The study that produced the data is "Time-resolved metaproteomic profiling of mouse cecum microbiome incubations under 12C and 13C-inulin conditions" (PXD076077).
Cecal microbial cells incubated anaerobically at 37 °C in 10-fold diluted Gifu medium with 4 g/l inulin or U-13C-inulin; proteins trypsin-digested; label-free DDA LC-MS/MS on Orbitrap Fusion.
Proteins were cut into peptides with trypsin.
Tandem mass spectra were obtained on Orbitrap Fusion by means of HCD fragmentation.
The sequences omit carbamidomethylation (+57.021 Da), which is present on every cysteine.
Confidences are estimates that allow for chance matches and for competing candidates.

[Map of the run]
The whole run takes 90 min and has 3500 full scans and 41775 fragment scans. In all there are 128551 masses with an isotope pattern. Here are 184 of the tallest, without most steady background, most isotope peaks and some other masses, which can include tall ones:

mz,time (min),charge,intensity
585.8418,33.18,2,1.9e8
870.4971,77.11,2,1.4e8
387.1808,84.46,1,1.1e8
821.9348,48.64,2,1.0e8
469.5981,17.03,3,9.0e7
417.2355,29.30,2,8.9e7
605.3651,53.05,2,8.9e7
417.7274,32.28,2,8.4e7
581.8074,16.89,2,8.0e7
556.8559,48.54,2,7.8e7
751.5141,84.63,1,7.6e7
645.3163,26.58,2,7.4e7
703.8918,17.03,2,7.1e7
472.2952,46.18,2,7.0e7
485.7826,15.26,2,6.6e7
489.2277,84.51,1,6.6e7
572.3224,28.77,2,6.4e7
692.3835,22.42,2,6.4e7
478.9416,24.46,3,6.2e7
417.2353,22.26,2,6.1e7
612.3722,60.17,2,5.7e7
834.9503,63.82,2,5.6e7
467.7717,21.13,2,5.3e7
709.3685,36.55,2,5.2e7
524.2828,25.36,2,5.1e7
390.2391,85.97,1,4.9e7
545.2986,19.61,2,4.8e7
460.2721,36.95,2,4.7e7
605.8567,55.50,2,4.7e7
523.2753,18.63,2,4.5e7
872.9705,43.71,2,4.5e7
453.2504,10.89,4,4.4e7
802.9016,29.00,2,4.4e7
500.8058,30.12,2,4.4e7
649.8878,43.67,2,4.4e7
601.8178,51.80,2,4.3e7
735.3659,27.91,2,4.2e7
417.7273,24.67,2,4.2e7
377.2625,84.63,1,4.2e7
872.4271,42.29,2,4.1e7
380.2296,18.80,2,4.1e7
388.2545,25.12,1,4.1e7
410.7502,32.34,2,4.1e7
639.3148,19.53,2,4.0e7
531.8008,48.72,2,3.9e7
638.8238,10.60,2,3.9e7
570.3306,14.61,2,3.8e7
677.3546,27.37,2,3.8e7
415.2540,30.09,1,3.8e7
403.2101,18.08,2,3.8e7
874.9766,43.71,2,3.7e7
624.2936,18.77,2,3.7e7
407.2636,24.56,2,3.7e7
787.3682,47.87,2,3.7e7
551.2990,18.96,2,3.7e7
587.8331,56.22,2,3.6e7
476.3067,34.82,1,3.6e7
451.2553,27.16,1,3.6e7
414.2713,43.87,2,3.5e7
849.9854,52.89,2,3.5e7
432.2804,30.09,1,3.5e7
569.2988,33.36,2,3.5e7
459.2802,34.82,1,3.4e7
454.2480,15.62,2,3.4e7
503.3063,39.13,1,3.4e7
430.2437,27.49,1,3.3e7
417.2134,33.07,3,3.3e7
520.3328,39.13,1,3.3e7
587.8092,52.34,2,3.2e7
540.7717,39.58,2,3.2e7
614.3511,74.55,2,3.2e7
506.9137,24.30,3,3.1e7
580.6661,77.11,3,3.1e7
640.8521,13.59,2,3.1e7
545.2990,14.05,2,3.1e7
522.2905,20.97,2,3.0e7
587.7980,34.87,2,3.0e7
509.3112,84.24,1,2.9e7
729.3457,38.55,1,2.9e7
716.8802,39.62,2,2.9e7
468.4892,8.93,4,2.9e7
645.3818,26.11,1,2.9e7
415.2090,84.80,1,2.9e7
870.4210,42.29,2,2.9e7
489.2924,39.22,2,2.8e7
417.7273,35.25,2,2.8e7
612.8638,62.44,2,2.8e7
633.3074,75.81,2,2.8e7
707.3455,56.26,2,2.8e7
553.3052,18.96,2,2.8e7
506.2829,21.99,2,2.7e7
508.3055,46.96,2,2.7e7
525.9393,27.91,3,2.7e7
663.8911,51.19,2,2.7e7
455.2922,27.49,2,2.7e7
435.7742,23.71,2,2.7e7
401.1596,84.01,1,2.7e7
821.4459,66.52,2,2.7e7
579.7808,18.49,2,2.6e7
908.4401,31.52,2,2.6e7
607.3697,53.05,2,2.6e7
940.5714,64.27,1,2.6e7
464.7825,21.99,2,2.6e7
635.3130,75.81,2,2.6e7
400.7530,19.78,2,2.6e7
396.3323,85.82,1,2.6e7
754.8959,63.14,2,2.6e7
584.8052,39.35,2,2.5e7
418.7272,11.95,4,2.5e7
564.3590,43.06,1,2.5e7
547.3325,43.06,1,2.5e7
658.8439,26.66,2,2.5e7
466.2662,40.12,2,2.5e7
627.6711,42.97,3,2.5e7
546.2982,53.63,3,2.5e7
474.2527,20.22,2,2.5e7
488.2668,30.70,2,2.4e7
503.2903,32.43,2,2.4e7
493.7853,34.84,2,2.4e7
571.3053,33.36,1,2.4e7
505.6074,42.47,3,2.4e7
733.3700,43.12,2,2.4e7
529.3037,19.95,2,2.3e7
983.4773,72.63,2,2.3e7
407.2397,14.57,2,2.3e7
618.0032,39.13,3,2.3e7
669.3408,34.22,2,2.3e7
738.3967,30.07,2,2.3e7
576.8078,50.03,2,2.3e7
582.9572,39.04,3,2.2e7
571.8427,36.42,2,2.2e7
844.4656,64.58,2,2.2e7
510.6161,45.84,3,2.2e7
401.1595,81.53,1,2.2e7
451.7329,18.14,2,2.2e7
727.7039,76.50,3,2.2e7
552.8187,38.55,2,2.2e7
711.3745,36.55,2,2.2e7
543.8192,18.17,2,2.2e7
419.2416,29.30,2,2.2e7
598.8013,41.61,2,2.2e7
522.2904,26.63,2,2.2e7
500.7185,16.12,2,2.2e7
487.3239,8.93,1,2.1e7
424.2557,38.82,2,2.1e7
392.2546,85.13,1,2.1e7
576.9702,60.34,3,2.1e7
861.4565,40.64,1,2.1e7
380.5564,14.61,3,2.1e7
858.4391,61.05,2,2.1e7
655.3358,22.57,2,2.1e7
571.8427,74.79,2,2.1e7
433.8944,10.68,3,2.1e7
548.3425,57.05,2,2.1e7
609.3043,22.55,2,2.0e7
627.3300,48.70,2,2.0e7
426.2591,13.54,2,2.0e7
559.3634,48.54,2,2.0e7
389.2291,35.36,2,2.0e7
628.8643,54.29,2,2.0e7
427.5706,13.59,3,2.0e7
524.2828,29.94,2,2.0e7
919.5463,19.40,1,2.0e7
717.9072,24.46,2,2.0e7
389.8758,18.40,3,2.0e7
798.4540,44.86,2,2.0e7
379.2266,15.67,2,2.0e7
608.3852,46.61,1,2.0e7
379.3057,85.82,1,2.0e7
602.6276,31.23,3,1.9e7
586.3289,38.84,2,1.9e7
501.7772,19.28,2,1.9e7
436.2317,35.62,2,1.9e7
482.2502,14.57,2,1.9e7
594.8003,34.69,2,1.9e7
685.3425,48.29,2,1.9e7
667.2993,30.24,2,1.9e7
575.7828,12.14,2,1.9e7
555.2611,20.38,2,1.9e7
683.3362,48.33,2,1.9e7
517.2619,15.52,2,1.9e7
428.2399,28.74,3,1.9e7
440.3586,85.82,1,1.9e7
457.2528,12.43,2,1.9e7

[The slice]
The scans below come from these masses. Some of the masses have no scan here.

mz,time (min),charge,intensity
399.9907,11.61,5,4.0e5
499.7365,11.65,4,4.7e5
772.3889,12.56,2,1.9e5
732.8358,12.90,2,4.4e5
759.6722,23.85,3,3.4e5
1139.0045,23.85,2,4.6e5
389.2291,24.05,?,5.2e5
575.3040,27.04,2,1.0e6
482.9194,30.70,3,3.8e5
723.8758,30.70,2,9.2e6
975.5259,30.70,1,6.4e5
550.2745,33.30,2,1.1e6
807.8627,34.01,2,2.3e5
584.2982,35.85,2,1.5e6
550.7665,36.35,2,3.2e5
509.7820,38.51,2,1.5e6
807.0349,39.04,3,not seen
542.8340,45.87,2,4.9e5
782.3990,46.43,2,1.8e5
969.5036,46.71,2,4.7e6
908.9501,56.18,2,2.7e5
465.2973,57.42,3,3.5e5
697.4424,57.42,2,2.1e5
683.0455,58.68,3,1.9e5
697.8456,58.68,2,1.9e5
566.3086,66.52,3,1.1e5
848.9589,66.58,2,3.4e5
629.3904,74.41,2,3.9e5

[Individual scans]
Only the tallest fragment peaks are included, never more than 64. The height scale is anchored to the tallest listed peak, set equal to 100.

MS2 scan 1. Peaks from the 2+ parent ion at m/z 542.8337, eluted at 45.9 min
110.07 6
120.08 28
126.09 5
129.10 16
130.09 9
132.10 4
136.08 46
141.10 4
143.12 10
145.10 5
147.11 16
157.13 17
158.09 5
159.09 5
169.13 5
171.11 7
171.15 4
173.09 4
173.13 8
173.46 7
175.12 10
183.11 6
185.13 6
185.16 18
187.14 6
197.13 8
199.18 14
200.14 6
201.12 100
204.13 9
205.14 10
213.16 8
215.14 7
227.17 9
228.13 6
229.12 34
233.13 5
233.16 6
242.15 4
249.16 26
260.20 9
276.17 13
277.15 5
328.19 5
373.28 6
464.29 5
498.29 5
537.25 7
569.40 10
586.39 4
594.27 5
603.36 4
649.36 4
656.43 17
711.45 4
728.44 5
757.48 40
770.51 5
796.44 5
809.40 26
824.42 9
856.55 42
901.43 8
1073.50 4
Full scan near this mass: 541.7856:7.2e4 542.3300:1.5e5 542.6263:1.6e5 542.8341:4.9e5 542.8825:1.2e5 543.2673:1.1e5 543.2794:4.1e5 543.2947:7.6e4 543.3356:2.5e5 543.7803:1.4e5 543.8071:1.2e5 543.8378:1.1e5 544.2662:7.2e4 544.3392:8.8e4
Assignments:
- 147.11: y1 +K
- 260.20: y2 +L
- 373.28: y3 +I
- 569.40: y5 +PV
- 656.43: y6 +S
- 757.48: y7 +T
- 856.55: y8 +V
- 229.12: b2 +DI
- 328.19: b3 +V
- 129.10: y1-H2O
- 130.09: y1-NH3
- 201.12: a2
Candidate: DIVTSPVILK, 95%

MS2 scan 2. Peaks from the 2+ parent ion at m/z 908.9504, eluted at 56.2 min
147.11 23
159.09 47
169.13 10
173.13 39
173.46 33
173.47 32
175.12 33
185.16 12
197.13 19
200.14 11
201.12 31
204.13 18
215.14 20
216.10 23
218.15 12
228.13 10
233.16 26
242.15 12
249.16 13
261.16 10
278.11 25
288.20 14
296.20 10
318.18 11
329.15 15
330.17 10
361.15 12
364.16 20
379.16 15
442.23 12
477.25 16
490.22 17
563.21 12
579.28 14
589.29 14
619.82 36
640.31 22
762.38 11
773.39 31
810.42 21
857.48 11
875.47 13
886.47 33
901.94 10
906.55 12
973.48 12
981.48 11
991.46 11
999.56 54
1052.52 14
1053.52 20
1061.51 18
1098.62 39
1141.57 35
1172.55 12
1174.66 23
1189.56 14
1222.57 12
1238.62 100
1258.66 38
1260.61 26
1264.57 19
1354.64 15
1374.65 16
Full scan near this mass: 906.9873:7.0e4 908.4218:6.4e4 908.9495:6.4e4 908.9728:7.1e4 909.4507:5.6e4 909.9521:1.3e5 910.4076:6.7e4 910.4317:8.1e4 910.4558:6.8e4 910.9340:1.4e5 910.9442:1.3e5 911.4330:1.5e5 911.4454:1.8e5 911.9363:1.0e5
Assignments:
- 147.11: y1 +K
- 204.13: y2 +G
- 364.16: y3 +C
- 477.25: y4 +I
- 640.31: y5 +Y
- 810.42: y7 +GI
- 973.48: y8 +Y
- 1141.57: y10 +PA
- 1238.62: y11 +P
- 619.82: y11^2+
- 201.12: b2 +SL
- 579.28: b5 +YNT
- 173.13: a2
- 361.15: YNT-H2O internal
- 379.16: YNT internal
Candidate: SLYNTPPAYGIYICGK, 99%

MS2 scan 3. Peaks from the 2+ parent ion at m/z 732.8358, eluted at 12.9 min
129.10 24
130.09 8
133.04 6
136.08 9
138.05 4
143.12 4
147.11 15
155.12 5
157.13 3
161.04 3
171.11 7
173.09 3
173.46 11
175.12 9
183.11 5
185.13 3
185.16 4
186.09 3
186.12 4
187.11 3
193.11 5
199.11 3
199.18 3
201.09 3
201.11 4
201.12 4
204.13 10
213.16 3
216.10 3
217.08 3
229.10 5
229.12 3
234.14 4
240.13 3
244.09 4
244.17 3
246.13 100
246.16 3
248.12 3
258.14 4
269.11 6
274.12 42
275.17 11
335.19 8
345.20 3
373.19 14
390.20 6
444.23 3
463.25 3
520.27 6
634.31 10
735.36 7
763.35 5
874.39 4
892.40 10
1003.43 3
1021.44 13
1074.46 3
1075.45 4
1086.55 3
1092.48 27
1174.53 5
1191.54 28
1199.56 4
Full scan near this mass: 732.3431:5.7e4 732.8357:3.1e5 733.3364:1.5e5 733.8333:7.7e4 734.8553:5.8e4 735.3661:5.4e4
Assignments:
- 147.11: y1 +K
- 234.14: y2 +S
- 335.19: y3 +T
- 463.25: y4 +Q
- 520.27: y5 +G
- 634.31: y6 +N
- 763.35: y7 +E
- 892.40: y8 +E
- 1021.44: y9 +E
- 1092.48: y10 +A
- 1191.54: y11 +V
- 274.12: b2 +CI
- 373.19: b3 +V
- 444.23: b4 +A
- 129.10: y1-H2O
- 130.09: y1-NH3
- 874.39: y8-H2O
- 1003.43: y9-H2O
- 1074.46: y10-H2O
- 1075.45: y10-NH3
- 133.04: a1
- 246.13: a2
- 345.20: a3
- 143.12: VA-CO internal
- 171.11: VA internal
- 173.09: AE-CO internal
- 185.16: IV-CO internal
- 186.09: GQ internal
- 201.09: AE internal
- 213.16: IV internal
- 216.10: EN-CO internal
- 244.09: EN internal
Candidate: CIVAEEENGQTSK, 99%

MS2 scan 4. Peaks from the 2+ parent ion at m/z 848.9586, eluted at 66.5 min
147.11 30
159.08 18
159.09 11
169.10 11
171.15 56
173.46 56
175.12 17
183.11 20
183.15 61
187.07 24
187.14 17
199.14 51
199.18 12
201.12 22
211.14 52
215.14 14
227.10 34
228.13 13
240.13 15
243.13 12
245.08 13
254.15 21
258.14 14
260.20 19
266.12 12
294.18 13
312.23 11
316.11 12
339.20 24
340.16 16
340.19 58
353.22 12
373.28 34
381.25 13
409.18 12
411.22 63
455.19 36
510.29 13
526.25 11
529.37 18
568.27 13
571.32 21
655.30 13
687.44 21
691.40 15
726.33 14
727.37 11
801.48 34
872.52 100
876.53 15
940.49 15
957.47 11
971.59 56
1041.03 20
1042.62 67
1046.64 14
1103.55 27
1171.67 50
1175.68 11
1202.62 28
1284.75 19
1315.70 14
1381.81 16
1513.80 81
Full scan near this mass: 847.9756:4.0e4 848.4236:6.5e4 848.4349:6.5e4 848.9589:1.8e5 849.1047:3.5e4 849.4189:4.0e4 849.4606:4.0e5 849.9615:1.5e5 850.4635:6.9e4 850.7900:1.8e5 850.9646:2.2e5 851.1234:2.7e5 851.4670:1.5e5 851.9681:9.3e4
Assignments:
- 147.11: y1 +K
- 260.20: y2 +L
- 373.28: y3 +L
- 529.37: y5 +GV
- 687.44: y7 +GT
- 801.48: y8 +N
- 872.52: y9 +A
- 971.59: y10 +V
- 1042.62: y11 +A
- 1171.67: y12 +E
- 1284.75: y13 +L
- 1381.81: y14 +P
- 691.40: y14^2+
- 187.07: b2 +AD
- 316.11: b3 +E
- 526.25: b5 +PL
- 655.30: b6 +E
- 726.33: b7 +A
- 159.08: a2
- 240.13: TGV-H2O internal
- 258.14: TGV internal
- 340.19: EPL internal
- 411.22: PLEA internal
- 510.29: PLEAV internal
Candidate: ADEPLEAVANGTGVLLK, 99%

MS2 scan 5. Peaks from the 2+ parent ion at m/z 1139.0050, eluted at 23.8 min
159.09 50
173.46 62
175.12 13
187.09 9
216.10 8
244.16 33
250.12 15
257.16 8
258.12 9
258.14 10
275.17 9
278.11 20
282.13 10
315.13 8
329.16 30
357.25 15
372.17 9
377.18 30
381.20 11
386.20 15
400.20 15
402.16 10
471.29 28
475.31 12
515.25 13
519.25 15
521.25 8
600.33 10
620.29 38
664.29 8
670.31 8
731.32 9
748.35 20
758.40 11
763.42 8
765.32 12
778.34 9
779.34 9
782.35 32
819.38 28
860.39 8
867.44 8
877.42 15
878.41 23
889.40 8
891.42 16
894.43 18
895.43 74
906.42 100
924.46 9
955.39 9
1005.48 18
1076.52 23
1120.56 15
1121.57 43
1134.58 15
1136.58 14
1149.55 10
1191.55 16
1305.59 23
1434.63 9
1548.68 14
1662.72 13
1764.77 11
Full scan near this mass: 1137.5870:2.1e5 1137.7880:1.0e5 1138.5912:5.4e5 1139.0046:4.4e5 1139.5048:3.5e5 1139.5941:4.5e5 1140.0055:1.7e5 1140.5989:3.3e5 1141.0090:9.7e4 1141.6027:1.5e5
Assignments:
- 275.17: y2 +QK
- 620.29: y5 +TDE
- 748.35: y6 +Q
- 819.38: y7 +A
- 906.42: y8 +S
- 1005.48: y9 +V
- 1076.52: y10 +A
- 1191.55: y11 +D
- 1305.59: y12 +N
- 1434.63: y13 +E
- 1548.68: y14 +N
- 1662.72: y15 +N
- 329.16: b3 +AAW
- 400.20: b4 +A
- 257.16: y2-H2O
- 258.14: y2-NH3
- 386.20: y3-H2O
- 731.32: y6-NH3
- 955.39: b9-NH3
- 372.17: WAN internal
- 159.09: immonium W
Candidate: AAWANTNNENDAVSAQTDEQK, 99%

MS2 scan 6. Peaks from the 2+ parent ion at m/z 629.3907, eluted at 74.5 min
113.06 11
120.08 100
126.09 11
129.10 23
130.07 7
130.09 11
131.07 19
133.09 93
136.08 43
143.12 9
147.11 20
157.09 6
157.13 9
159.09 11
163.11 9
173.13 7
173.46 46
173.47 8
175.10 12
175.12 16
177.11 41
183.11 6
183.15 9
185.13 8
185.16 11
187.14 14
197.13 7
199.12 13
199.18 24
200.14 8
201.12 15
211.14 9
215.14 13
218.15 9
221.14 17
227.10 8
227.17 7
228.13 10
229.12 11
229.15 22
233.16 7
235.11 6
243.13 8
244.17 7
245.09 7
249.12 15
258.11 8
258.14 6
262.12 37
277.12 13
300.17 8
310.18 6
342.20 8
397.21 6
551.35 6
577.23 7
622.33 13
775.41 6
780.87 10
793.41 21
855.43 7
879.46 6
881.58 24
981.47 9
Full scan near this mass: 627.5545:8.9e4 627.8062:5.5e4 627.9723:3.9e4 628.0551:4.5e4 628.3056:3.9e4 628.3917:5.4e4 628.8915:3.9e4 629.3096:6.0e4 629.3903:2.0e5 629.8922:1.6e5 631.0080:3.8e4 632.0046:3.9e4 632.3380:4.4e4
Assignments: no ion series assigned
Candidate: no reliable match

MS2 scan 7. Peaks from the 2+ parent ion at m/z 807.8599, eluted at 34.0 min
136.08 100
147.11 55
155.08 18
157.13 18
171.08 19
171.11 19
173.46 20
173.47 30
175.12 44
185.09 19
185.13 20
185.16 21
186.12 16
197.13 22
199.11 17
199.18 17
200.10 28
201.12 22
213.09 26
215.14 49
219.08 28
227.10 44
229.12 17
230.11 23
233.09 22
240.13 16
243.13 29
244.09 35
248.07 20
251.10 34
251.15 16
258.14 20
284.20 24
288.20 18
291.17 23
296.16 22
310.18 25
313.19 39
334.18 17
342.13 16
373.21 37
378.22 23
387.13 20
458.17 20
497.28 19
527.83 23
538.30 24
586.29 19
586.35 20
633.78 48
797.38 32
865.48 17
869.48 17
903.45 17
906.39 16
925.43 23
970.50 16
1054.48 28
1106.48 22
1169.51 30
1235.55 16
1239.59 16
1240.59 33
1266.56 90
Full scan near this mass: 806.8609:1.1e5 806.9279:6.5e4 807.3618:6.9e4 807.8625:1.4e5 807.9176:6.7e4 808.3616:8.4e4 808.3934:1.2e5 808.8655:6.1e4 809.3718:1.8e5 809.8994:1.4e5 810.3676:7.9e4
Assignments:
- 147.11: y1 +K
- 865.48: y7
- 1240.59: y10 +DME
- 219.08: a2
Candidate: DMQDMEFTVENKK, 90%

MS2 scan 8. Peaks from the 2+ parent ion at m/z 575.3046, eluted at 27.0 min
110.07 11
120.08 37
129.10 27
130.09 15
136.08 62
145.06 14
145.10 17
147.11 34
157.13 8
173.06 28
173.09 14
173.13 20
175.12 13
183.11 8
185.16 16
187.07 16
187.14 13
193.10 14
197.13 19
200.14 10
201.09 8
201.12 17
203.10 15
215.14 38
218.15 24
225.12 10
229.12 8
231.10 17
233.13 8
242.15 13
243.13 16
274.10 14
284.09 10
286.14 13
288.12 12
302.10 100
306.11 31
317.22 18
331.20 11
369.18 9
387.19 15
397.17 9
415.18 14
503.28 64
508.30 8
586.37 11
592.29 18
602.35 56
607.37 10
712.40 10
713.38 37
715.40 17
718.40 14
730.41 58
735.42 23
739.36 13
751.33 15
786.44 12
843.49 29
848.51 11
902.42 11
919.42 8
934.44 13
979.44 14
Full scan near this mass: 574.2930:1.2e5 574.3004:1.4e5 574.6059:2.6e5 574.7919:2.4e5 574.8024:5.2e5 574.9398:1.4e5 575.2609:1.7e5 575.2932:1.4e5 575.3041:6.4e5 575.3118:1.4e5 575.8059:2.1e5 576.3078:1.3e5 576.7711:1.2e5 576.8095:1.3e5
Assignments:
- 175.12: y1 +R
- 735.42: y5
- 848.51: y6 +I
- 187.07: b2 +DA
- 302.10: b3 +D
- 415.18: b4 +I
- 718.40: y5-NH3
- 284.09: b3-H2O
- 397.17: b4-H2O
- 274.10: a3
- 387.19: a4
- 120.08: immonium F
Candidate: DADIEFRKR, 45% / something unlisted, 55%

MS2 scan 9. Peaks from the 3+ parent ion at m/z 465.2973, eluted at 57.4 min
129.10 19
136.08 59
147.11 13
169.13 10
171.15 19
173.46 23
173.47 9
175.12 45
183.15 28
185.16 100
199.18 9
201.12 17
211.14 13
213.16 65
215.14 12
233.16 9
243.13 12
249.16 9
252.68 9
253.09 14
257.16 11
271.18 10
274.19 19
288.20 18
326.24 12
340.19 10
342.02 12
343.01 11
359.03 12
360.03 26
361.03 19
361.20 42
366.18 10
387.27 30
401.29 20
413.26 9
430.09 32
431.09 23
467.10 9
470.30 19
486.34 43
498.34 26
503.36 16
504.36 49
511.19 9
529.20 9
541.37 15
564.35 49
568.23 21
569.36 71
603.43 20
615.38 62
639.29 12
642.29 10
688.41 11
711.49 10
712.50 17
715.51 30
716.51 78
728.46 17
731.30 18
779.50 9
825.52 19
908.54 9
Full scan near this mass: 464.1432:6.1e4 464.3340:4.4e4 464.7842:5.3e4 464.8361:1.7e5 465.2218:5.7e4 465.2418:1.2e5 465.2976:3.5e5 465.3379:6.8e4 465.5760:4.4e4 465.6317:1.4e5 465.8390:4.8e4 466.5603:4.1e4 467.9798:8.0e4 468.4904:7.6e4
Assignments:
- 175.12: y1 +R
- 274.19: y2 +V
- 387.27: y3 +I
- 486.34: y4 +V
- 615.38: y5 +E
- 728.46: y6 +L
- 825.52: y7 +P
- 413.26: y7^2+
- 470.30: b4
- 569.36: b5 +V
- 779.50: b7 +PL
- 908.54: b8 +E
- 257.16: y2-NH3
- 211.14: b2-NH3
- 340.19: b3-NH3
- 541.37: a5
Candidate: KVEIVPLEVIVR, 99%

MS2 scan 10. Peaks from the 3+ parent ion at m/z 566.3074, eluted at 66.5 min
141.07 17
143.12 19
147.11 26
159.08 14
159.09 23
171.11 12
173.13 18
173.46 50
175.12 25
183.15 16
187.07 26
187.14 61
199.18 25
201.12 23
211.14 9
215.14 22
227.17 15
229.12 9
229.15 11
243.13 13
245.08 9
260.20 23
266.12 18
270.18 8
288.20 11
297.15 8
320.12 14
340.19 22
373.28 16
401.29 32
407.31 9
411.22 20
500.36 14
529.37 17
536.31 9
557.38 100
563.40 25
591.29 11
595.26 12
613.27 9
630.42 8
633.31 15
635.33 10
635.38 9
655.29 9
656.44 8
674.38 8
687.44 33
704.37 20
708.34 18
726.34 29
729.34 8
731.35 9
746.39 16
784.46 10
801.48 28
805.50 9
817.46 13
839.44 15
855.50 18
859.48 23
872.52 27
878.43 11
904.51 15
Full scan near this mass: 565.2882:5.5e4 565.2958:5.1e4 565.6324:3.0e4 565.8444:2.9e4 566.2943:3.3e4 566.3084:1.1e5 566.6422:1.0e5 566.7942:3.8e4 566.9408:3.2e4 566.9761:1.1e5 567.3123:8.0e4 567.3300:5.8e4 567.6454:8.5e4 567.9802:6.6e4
The same neutral mass as scan 4, at another charge and at about the same time. Shared peaks include that scan's b6, y1, y2, y3, y5, y7, y8 and y9.
Assignments:
- 147.11: y1 +K
- 260.20: y2 +L
- 373.28: y3 +L
- 187.14: y3^2+
- 529.37: y5 +GV
- 630.42: y6 +T
- 687.44: y7 +G
- 801.48: y8 +N
- 872.52: y9 +A
- 187.07: b2 +AD
- 655.29: b6
- 784.46: y8-NH3
- 855.50: y9-NH3
- 159.08: a2
- 270.18: GVL internal
- 340.19: EPL internal
- 411.22: PLEA internal
Candidate: ADEPLEAVANGTGVLLK, 99%
Probable second peptide in the scan: HQPYSLILLDEIEK (3+), giving b2 266.12, b5 613.27, y5 633.31, y6 746.39, b7 839.44, y7 859.48

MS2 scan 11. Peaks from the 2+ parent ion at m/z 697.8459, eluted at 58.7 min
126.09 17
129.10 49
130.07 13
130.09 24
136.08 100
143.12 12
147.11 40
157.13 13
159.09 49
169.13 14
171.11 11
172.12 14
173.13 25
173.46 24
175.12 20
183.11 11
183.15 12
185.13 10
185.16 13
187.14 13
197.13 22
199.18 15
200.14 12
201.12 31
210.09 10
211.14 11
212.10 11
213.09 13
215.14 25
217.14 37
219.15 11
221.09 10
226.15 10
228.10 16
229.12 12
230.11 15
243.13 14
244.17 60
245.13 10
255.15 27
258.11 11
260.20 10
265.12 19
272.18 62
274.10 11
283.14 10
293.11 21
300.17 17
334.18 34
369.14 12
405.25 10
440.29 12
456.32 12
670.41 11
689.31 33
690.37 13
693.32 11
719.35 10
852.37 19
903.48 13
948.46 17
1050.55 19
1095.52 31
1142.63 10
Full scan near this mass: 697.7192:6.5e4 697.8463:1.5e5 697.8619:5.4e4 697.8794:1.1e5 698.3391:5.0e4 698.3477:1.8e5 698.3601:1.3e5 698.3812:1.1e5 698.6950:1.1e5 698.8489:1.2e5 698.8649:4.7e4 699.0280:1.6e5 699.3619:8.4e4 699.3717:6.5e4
Assignments:
- 147.11: y1 +K
- 719.35: y6
- 948.46: y9 +GTA
- 1095.52: y10 +F
- 300.17: b2 +WL
- 129.10: y1-H2O
- 130.09: y1-NH3
- 272.18: a2
- 159.09: immonium W
Candidate: WLFGTANGWQSK, 90%

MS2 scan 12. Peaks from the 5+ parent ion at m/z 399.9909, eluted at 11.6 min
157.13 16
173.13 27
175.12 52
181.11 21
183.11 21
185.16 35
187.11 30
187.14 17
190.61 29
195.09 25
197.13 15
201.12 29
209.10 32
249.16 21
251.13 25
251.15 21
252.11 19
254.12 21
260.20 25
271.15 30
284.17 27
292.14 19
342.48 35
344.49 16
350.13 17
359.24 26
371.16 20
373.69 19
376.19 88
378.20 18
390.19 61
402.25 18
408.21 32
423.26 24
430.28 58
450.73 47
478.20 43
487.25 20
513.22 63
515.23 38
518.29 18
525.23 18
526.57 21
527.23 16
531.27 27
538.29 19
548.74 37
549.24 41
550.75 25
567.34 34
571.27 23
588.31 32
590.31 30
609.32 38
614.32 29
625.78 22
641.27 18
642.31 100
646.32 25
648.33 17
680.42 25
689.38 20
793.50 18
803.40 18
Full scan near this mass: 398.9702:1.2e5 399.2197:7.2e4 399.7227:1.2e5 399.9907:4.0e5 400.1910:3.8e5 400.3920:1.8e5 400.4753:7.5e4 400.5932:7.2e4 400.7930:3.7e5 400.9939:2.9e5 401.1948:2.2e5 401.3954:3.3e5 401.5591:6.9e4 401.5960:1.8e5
Assignments:
- 260.20: y2 +IK
- 423.26: y3 +Y
- 538.29: y4 +D
- 609.32: y5 +A
- 373.69: y6^2+ +H
- 803.40: y7 +G
- 450.73: y8^2+ +P
- 271.15: b2 +NR
- 408.21: b3 +H
- 571.27: b4 +Y
- 642.31: b5 +A
- 390.19: b6^2+ +H
- 513.22: b8^2+ +MD
- 342.48: b8^3+
- 548.74: b9^2+ +A
- 625.78: b11^2+ +PG
- 525.23: b14^3+ +HAD
- 254.12: b2-NH3
- 614.32: a5
- 292.14: PGH internal
- 350.13: ADY internal
- 478.20: PGHAD internal
- 641.27: PGHADY internal
- 549.24: b9^2+ isotope
Candidate: NRHYAHMDAPGHADYIK, 99%

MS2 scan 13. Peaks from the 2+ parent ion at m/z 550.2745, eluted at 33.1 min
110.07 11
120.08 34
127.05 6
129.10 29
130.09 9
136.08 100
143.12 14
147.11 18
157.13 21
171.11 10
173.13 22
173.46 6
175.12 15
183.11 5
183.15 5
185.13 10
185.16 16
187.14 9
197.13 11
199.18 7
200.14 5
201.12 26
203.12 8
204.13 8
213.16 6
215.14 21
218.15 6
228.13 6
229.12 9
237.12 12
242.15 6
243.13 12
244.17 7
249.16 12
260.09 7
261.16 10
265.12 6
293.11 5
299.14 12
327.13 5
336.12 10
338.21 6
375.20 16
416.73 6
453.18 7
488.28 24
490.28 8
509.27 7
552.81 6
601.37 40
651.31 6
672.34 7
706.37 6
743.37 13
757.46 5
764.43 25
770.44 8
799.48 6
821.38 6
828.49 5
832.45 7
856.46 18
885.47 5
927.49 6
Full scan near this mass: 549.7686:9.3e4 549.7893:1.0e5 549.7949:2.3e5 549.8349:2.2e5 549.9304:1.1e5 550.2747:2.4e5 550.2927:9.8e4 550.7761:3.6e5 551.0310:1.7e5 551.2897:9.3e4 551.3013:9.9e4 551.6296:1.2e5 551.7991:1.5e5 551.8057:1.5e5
Assignments:
- 147.11: y1 +K
- 204.13: y2 +G
- 261.16: y3 +G
- 375.20: y4 +N
- 488.28: y5 +L
- 601.37: y6 +L
- 764.43: y7 +Y
- 927.49: y8 +Y
- 336.12: b3 +GDY
- 129.10: y1-H2O
- 130.09: y1-NH3
- 821.38: b7-H2O
- 136.08: immonium Y
Candidate: GDYYLLNGGK, 99%

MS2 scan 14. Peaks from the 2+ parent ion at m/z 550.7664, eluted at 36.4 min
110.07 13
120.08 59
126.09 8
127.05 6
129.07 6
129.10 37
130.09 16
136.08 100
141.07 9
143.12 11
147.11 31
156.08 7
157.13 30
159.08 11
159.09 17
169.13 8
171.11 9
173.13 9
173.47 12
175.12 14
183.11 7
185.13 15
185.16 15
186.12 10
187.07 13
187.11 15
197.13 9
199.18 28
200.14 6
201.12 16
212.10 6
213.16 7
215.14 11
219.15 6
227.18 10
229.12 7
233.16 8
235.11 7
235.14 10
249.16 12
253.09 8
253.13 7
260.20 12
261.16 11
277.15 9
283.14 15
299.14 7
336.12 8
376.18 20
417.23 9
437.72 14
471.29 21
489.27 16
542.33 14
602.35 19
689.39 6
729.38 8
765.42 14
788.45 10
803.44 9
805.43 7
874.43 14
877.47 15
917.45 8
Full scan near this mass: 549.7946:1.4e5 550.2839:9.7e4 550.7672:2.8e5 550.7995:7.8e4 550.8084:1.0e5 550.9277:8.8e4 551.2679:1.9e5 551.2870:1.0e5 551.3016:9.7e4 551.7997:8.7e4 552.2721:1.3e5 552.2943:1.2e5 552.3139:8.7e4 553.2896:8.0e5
Relative to scan 13, the neutral mass is about 0.98 Da heavier. Shared peaks include scan 13's b3, y1 and y3. Moved by the same mass: that scan's y4 to 376.18, y5 to 489.27, y6 to 602.35, y7 to 765.42.
Assignments:
- 147.11: y1 +K
- 261.16: y3 +GG
- 376.18: y4 +N(deam)
- 489.27: y5 +L
- 602.35: y6 +L
- 765.42: y7 +Y
- 336.12: b3 +GDY
- 129.10: y1-H2O
- 130.09: y1-NH3
- 186.12: y2-H2O
- 187.11: y2-NH3
- 136.08: immonium Y
Candidate: GDYYLLN(deam)GGK, 99%

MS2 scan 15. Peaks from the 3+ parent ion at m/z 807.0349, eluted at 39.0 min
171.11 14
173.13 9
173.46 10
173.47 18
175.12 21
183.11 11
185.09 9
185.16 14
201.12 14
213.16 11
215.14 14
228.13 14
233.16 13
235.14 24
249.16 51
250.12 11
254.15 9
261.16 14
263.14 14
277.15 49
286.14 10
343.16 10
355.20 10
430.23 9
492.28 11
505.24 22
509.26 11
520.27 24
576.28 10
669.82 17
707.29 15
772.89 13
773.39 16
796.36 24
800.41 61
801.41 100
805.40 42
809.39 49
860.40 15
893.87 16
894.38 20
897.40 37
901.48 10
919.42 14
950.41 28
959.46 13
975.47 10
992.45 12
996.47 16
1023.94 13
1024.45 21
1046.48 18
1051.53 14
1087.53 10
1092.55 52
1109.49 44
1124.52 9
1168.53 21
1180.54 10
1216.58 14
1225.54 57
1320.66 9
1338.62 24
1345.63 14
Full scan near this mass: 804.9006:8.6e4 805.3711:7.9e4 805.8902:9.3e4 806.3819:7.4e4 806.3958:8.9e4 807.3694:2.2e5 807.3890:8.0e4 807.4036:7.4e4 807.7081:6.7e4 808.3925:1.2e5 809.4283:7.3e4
Assignments:
- 175.12: y1 +R
- 893.87: y15^2+
- 950.41: y16^2+ +I
- 1023.94: y17^2+ +F
- 171.11: b2 +LG
- 520.27: b5 +TTF
- 254.15: b3-H2O
- 355.20: b4-H2O
- 492.28: a5
- 894.38: y15^2+ isotope
- 1024.45: y17^2+ isotope
Candidate: LGTTFIYVTHDQTEAM(ox)TM(ox)GDR, 90%

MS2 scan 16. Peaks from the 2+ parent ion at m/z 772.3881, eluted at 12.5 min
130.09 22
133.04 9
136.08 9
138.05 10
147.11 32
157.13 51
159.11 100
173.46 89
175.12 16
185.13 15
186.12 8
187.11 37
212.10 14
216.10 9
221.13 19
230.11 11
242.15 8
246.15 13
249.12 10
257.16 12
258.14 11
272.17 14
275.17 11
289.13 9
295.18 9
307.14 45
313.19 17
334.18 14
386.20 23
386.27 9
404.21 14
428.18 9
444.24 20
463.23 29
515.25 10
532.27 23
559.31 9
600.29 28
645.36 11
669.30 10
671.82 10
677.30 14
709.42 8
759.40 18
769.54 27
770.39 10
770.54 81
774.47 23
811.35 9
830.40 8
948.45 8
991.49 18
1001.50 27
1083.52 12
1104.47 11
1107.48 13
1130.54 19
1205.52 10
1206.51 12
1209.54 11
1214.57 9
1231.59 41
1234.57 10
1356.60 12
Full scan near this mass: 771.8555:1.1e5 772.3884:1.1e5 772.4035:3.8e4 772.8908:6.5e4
Assignments: no ion series assigned
Candidate: no peptide assigned

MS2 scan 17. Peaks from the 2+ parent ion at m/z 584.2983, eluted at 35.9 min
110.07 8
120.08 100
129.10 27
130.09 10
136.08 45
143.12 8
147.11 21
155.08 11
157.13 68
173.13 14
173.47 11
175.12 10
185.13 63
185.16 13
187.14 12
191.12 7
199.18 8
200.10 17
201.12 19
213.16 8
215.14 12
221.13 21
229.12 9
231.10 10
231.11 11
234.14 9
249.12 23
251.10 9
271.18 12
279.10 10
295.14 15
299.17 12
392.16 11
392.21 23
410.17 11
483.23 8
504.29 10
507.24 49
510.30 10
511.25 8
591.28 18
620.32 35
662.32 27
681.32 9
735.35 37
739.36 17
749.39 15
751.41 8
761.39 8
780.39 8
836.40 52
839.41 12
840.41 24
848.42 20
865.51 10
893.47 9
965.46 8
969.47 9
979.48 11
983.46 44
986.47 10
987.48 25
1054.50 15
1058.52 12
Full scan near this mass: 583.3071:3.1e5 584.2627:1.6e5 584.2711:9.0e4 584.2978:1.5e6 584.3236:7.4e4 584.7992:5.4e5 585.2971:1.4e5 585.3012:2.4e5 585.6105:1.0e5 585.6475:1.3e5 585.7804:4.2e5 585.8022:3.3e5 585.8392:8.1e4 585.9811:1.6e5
Assignments:
- 147.11: y1 +K
- 234.14: y2 +S
- 392.21: y4 +GT
- 507.24: y5 +N(deam)
- 620.32: y6 +I
- 735.35: y7 +D
- 836.40: y8 +T
- 983.46: y9 +F
- 1054.50: y10 +A
- 185.13: b2 +LA
- 129.10: y1-H2O
- 130.09: y1-NH3
- 965.46: y9-H2O
- 483.23: y9-H2O^2+
- 157.13: a2
- 201.12: DI-CO internal
- 221.13: FT-CO internal
- 229.12: DI internal
- 231.11: FT-H2O internal
- 249.12: FT internal
- 120.08: immonium F
Candidate: LAFTDIN(deam)GTSK, 99%

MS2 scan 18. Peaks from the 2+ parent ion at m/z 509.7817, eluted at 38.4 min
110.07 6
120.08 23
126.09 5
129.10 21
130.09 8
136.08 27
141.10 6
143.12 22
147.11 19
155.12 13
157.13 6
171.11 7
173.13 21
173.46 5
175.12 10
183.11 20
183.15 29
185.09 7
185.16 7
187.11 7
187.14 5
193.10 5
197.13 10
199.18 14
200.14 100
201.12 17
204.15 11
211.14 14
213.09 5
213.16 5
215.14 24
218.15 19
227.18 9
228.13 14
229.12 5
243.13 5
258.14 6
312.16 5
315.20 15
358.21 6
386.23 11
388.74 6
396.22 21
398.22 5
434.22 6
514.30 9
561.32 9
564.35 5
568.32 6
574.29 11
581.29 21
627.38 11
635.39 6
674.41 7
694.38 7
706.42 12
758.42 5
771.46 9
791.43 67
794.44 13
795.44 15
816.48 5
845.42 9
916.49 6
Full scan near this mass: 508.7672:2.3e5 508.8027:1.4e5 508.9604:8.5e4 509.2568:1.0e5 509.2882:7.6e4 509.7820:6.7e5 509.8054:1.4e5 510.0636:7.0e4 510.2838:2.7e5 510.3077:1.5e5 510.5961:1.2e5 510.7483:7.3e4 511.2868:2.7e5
Assignments:
- 147.11: y1 +K
- 218.15: y2 +A
- 434.22: y4 +TD
- 581.29: y5 +F
- 694.38: y6 +I
- 791.43: y7 +P
- 396.22: y7^2+
- 228.13: b2 +NI
- 129.10: y1-H2O
- 130.09: y1-NH3
- 201.12: y2-NH3
- 200.14: a2
- 358.21: PIF internal
- 574.29: PIFTD internal
- 120.08: immonium F
Candidate: NIPIFTDAK, 95%
Probable second peptide in the scan: VGTMIEIPR (2+), giving y1 175.12, b3 258.14, y4 514.30, y5 627.38, y6 758.42, y8 916.49

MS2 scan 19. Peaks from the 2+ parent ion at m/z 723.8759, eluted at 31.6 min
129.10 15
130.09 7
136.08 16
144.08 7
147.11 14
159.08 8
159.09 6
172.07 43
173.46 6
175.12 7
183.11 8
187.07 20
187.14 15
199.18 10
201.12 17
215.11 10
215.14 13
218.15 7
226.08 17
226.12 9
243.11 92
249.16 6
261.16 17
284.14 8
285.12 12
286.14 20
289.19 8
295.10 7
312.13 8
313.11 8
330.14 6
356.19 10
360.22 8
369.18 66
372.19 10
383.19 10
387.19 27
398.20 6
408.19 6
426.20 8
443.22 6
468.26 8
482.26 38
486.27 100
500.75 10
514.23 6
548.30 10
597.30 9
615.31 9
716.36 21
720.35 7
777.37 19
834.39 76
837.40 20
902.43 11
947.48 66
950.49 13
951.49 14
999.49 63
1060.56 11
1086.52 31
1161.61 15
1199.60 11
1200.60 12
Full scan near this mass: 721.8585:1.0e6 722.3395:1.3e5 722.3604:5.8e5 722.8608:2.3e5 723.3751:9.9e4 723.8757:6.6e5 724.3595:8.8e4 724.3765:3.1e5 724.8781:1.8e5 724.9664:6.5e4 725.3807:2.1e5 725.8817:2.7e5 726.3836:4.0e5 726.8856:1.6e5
Assignments:
- 147.11: y1 +K
- 218.15: y2 +A
- 289.19: y3 +A
- 360.22: y4 +A
- 548.30: y6 +ST
- 720.35: y8 +GD
- 777.37: y9 +G
- 834.39: y10 +G
- 947.48: y11 +I
- 1060.56: y12 +I
- 1161.61: y13 +T
- 187.07: b2 +DA
- 286.14: b3 +V
- 387.19: b4 +T
- 129.10: y1-H2O
- 130.09: y1-NH3
- 201.12: y2-NH3
- 369.18: b4-H2O
- 482.26: b5-H2O
- 159.08: a2
- 172.07: GGG internal
Candidate: DAVTIIGGGDSTAAAK, 99%

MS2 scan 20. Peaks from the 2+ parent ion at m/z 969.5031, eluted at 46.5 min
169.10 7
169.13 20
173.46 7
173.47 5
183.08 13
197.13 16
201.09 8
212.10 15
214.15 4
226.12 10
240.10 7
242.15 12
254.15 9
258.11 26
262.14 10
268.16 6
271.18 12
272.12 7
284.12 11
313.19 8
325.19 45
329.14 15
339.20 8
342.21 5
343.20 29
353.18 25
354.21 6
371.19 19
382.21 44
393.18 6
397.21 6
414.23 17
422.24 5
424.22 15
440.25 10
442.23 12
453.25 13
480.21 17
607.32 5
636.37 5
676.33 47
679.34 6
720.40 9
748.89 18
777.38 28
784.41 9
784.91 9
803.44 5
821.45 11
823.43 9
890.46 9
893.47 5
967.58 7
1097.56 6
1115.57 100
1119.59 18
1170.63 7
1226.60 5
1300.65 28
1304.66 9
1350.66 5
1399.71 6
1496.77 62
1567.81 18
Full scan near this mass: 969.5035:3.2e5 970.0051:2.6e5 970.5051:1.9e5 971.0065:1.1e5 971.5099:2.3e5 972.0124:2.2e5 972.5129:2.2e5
Assignments:
- 262.14: y2 +DK
- 393.18: y3 +M
- 480.21: y4 +S
- 676.33: y6 +PV
- 777.38: y7 +T
- 890.46: y8 +I
- 1115.57: y10 +PQ
- 1300.65: y12 +GQ
- 1399.71: y13 +V
- 1496.77: y14 +P
- 748.89: y14^2+
- 1567.81: y15 +A
- 784.41: y15^2+
- 201.09: b2 +EA
- 258.11: b3 +G
- 371.19: b4 +I
- 442.23: b5 +A
- 823.43: b9
- 1097.56: y10-H2O
- 1226.60: y11-NH3
- 183.08: b2-H2O
- 240.10: b3-H2O
- 353.18: b4-H2O
- 424.22: b5-H2O
- 343.20: a4
- 414.23: a5
- 169.10: AP internal
- 169.13: PV-CO internal
- 197.13: PV internal
- 214.15: QI-CO internal
- 226.12: QP internal
- 242.15: QI internal
- 254.15: PVG internal
- 268.16: APV internal
- 313.19: AGIA internal
- 325.19: APVG internal
- 339.20: PQI internal
- 382.21: PVGQ internal
- 440.25: PQIT internal
- 607.32: PVGQPQ internal
- 636.37: PQITPV internal
- 784.91: y15^2+ isotope
Candidate: EAGIAPVGQPQITPVSMDK, 99%

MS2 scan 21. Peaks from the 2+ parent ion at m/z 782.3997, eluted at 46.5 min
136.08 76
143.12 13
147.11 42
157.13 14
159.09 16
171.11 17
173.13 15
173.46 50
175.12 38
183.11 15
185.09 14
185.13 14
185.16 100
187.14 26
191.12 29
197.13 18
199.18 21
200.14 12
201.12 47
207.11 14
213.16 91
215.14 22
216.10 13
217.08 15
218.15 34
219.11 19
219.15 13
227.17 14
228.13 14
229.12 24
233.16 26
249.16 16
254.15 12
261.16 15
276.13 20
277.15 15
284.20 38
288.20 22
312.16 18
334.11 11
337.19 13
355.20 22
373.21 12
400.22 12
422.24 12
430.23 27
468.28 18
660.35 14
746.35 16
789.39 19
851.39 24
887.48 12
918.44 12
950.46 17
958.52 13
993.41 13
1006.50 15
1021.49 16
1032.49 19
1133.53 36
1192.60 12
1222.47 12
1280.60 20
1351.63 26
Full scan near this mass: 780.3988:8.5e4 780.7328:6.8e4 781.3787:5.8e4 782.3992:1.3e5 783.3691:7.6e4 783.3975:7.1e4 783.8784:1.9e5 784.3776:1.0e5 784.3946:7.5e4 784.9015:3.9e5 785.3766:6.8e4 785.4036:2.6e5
Assignments:
- 147.11: y1 +K
- 218.15: y2 +A
- 660.35: y6
- 789.39: y7 +E
- 918.44: y8 +E
- 1032.49: y9 +N
- 1133.53: y10 +T
- 1280.60: y11 +F
- 1351.63: y12 +A
- 213.16: b2 +VL
- 284.20: b3 +A
- 200.14: y2-H2O
- 201.12: y2-NH3
- 185.16: a2
Candidate: VLAFTNEEAEEIAK, 99%

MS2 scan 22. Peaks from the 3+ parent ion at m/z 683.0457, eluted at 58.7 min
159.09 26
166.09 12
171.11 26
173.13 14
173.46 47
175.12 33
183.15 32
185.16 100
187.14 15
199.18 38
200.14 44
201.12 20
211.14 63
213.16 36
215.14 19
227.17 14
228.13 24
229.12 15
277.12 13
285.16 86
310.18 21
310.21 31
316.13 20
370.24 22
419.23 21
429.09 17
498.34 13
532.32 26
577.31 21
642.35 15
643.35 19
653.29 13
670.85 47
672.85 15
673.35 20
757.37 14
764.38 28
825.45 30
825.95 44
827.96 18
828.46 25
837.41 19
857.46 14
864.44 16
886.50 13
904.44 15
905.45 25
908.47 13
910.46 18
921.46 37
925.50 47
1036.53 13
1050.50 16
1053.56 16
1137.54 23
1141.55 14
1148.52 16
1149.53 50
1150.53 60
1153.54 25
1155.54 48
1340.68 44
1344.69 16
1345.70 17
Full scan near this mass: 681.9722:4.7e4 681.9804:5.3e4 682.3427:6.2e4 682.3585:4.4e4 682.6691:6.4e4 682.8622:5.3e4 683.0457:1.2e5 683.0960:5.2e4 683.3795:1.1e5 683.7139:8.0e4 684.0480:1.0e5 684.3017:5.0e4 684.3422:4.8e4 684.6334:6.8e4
Assignments:
- 310.18: y2 +YK
- 764.38: y6
- 1340.68: y11
- 670.85: y11^2+
- 825.45: y14^2+ +PLV
- 171.11: b2 +VA
- 285.16: b3 +N
- 825.95: y14^2+ isotope
Candidate: VANLPLVPQTHIPDEIYK, 90%

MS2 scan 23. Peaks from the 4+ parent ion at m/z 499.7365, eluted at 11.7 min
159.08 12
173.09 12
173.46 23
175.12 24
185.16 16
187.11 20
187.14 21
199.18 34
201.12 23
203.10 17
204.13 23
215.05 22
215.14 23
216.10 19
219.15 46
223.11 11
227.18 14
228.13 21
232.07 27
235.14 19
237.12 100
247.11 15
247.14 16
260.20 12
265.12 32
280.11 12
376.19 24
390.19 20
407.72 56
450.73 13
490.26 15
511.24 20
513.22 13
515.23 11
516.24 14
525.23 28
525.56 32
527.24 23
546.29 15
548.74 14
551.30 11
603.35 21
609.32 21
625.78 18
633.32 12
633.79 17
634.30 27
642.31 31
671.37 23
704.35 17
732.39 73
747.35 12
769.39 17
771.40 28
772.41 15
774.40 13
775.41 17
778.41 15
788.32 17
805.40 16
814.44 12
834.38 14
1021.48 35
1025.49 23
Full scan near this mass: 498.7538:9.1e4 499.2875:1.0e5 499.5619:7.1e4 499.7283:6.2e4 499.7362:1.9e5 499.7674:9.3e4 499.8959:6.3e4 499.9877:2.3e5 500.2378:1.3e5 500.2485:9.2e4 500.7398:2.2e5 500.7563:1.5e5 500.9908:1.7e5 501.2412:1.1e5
The same neutral mass as scan 12, at another charge and at about the same time. The peaks in common include that scan's b6^2+, b8^2+, b9^2+, b11^2+, b14^3+, y2, y5 and y8^2+.
Assignments:
- 260.20: y2 +IK
- 609.32: y5 +ADY
- 450.73: y8^2+ +PGH
- 642.31: b5
- 390.19: b6^2+ +H
- 513.22: b8^2+ +MD
- 548.74: b9^2+ +A
- 625.78: b11^2+ +PG
- 525.23: b14^3+ +HAD
- 525.56: b14^3+ isotope
Candidate: NRHYAHMDAPGHADYIK, 90%
Probable second peptide in the scan: ACFVSETADENKK (3+), giving b2 232.07, y5 633.32, y6 704.35, y7 805.40, y9 1021.48

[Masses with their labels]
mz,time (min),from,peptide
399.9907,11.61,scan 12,NRHYAHMDAPGHADYIK
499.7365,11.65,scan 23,NRHYAHMDAPGHADYIK
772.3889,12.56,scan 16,no label
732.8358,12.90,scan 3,CIVAEEENGQTSK
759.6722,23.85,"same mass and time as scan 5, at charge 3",AAWANTNNENDAVSAQTDEQK
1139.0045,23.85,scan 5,AAWANTNNENDAVSAQTDEQK
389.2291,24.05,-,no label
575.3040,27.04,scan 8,DADIEFRKR (only a guess)
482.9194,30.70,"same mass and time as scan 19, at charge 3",DAVTIIGGGDSTAAAK
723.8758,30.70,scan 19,DAVTIIGGGDSTAAAK
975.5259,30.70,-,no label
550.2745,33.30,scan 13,GDYYLLNGGK
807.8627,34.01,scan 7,DMQDMEFTVENKK
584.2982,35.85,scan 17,LAFTDIN(deam)GTSK
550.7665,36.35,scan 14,GDYYLLN(deam)GGK
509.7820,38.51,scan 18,NIPIFTDAK
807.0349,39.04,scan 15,LGTTFIYVTHDQTEAM(ox)TM(ox)GDR
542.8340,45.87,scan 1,DIVTSPVILK
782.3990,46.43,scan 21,VLAFTNEEAEEIAK
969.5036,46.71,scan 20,EAGIAPVGQPQITPVSMDK
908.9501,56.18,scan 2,SLYNTPPAYGIYICGK
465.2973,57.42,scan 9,KVEIVPLEVIVR
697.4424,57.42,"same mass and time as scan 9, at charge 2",KVEIVPLEVIVR
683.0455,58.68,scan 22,VANLPLVPQTHIPDEIYK
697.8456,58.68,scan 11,WLFGTANGWQSK
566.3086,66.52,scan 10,ADEPLEAVANGTGVLLK
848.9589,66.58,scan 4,ADEPLEAVANGTGVLLK
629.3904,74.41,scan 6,no label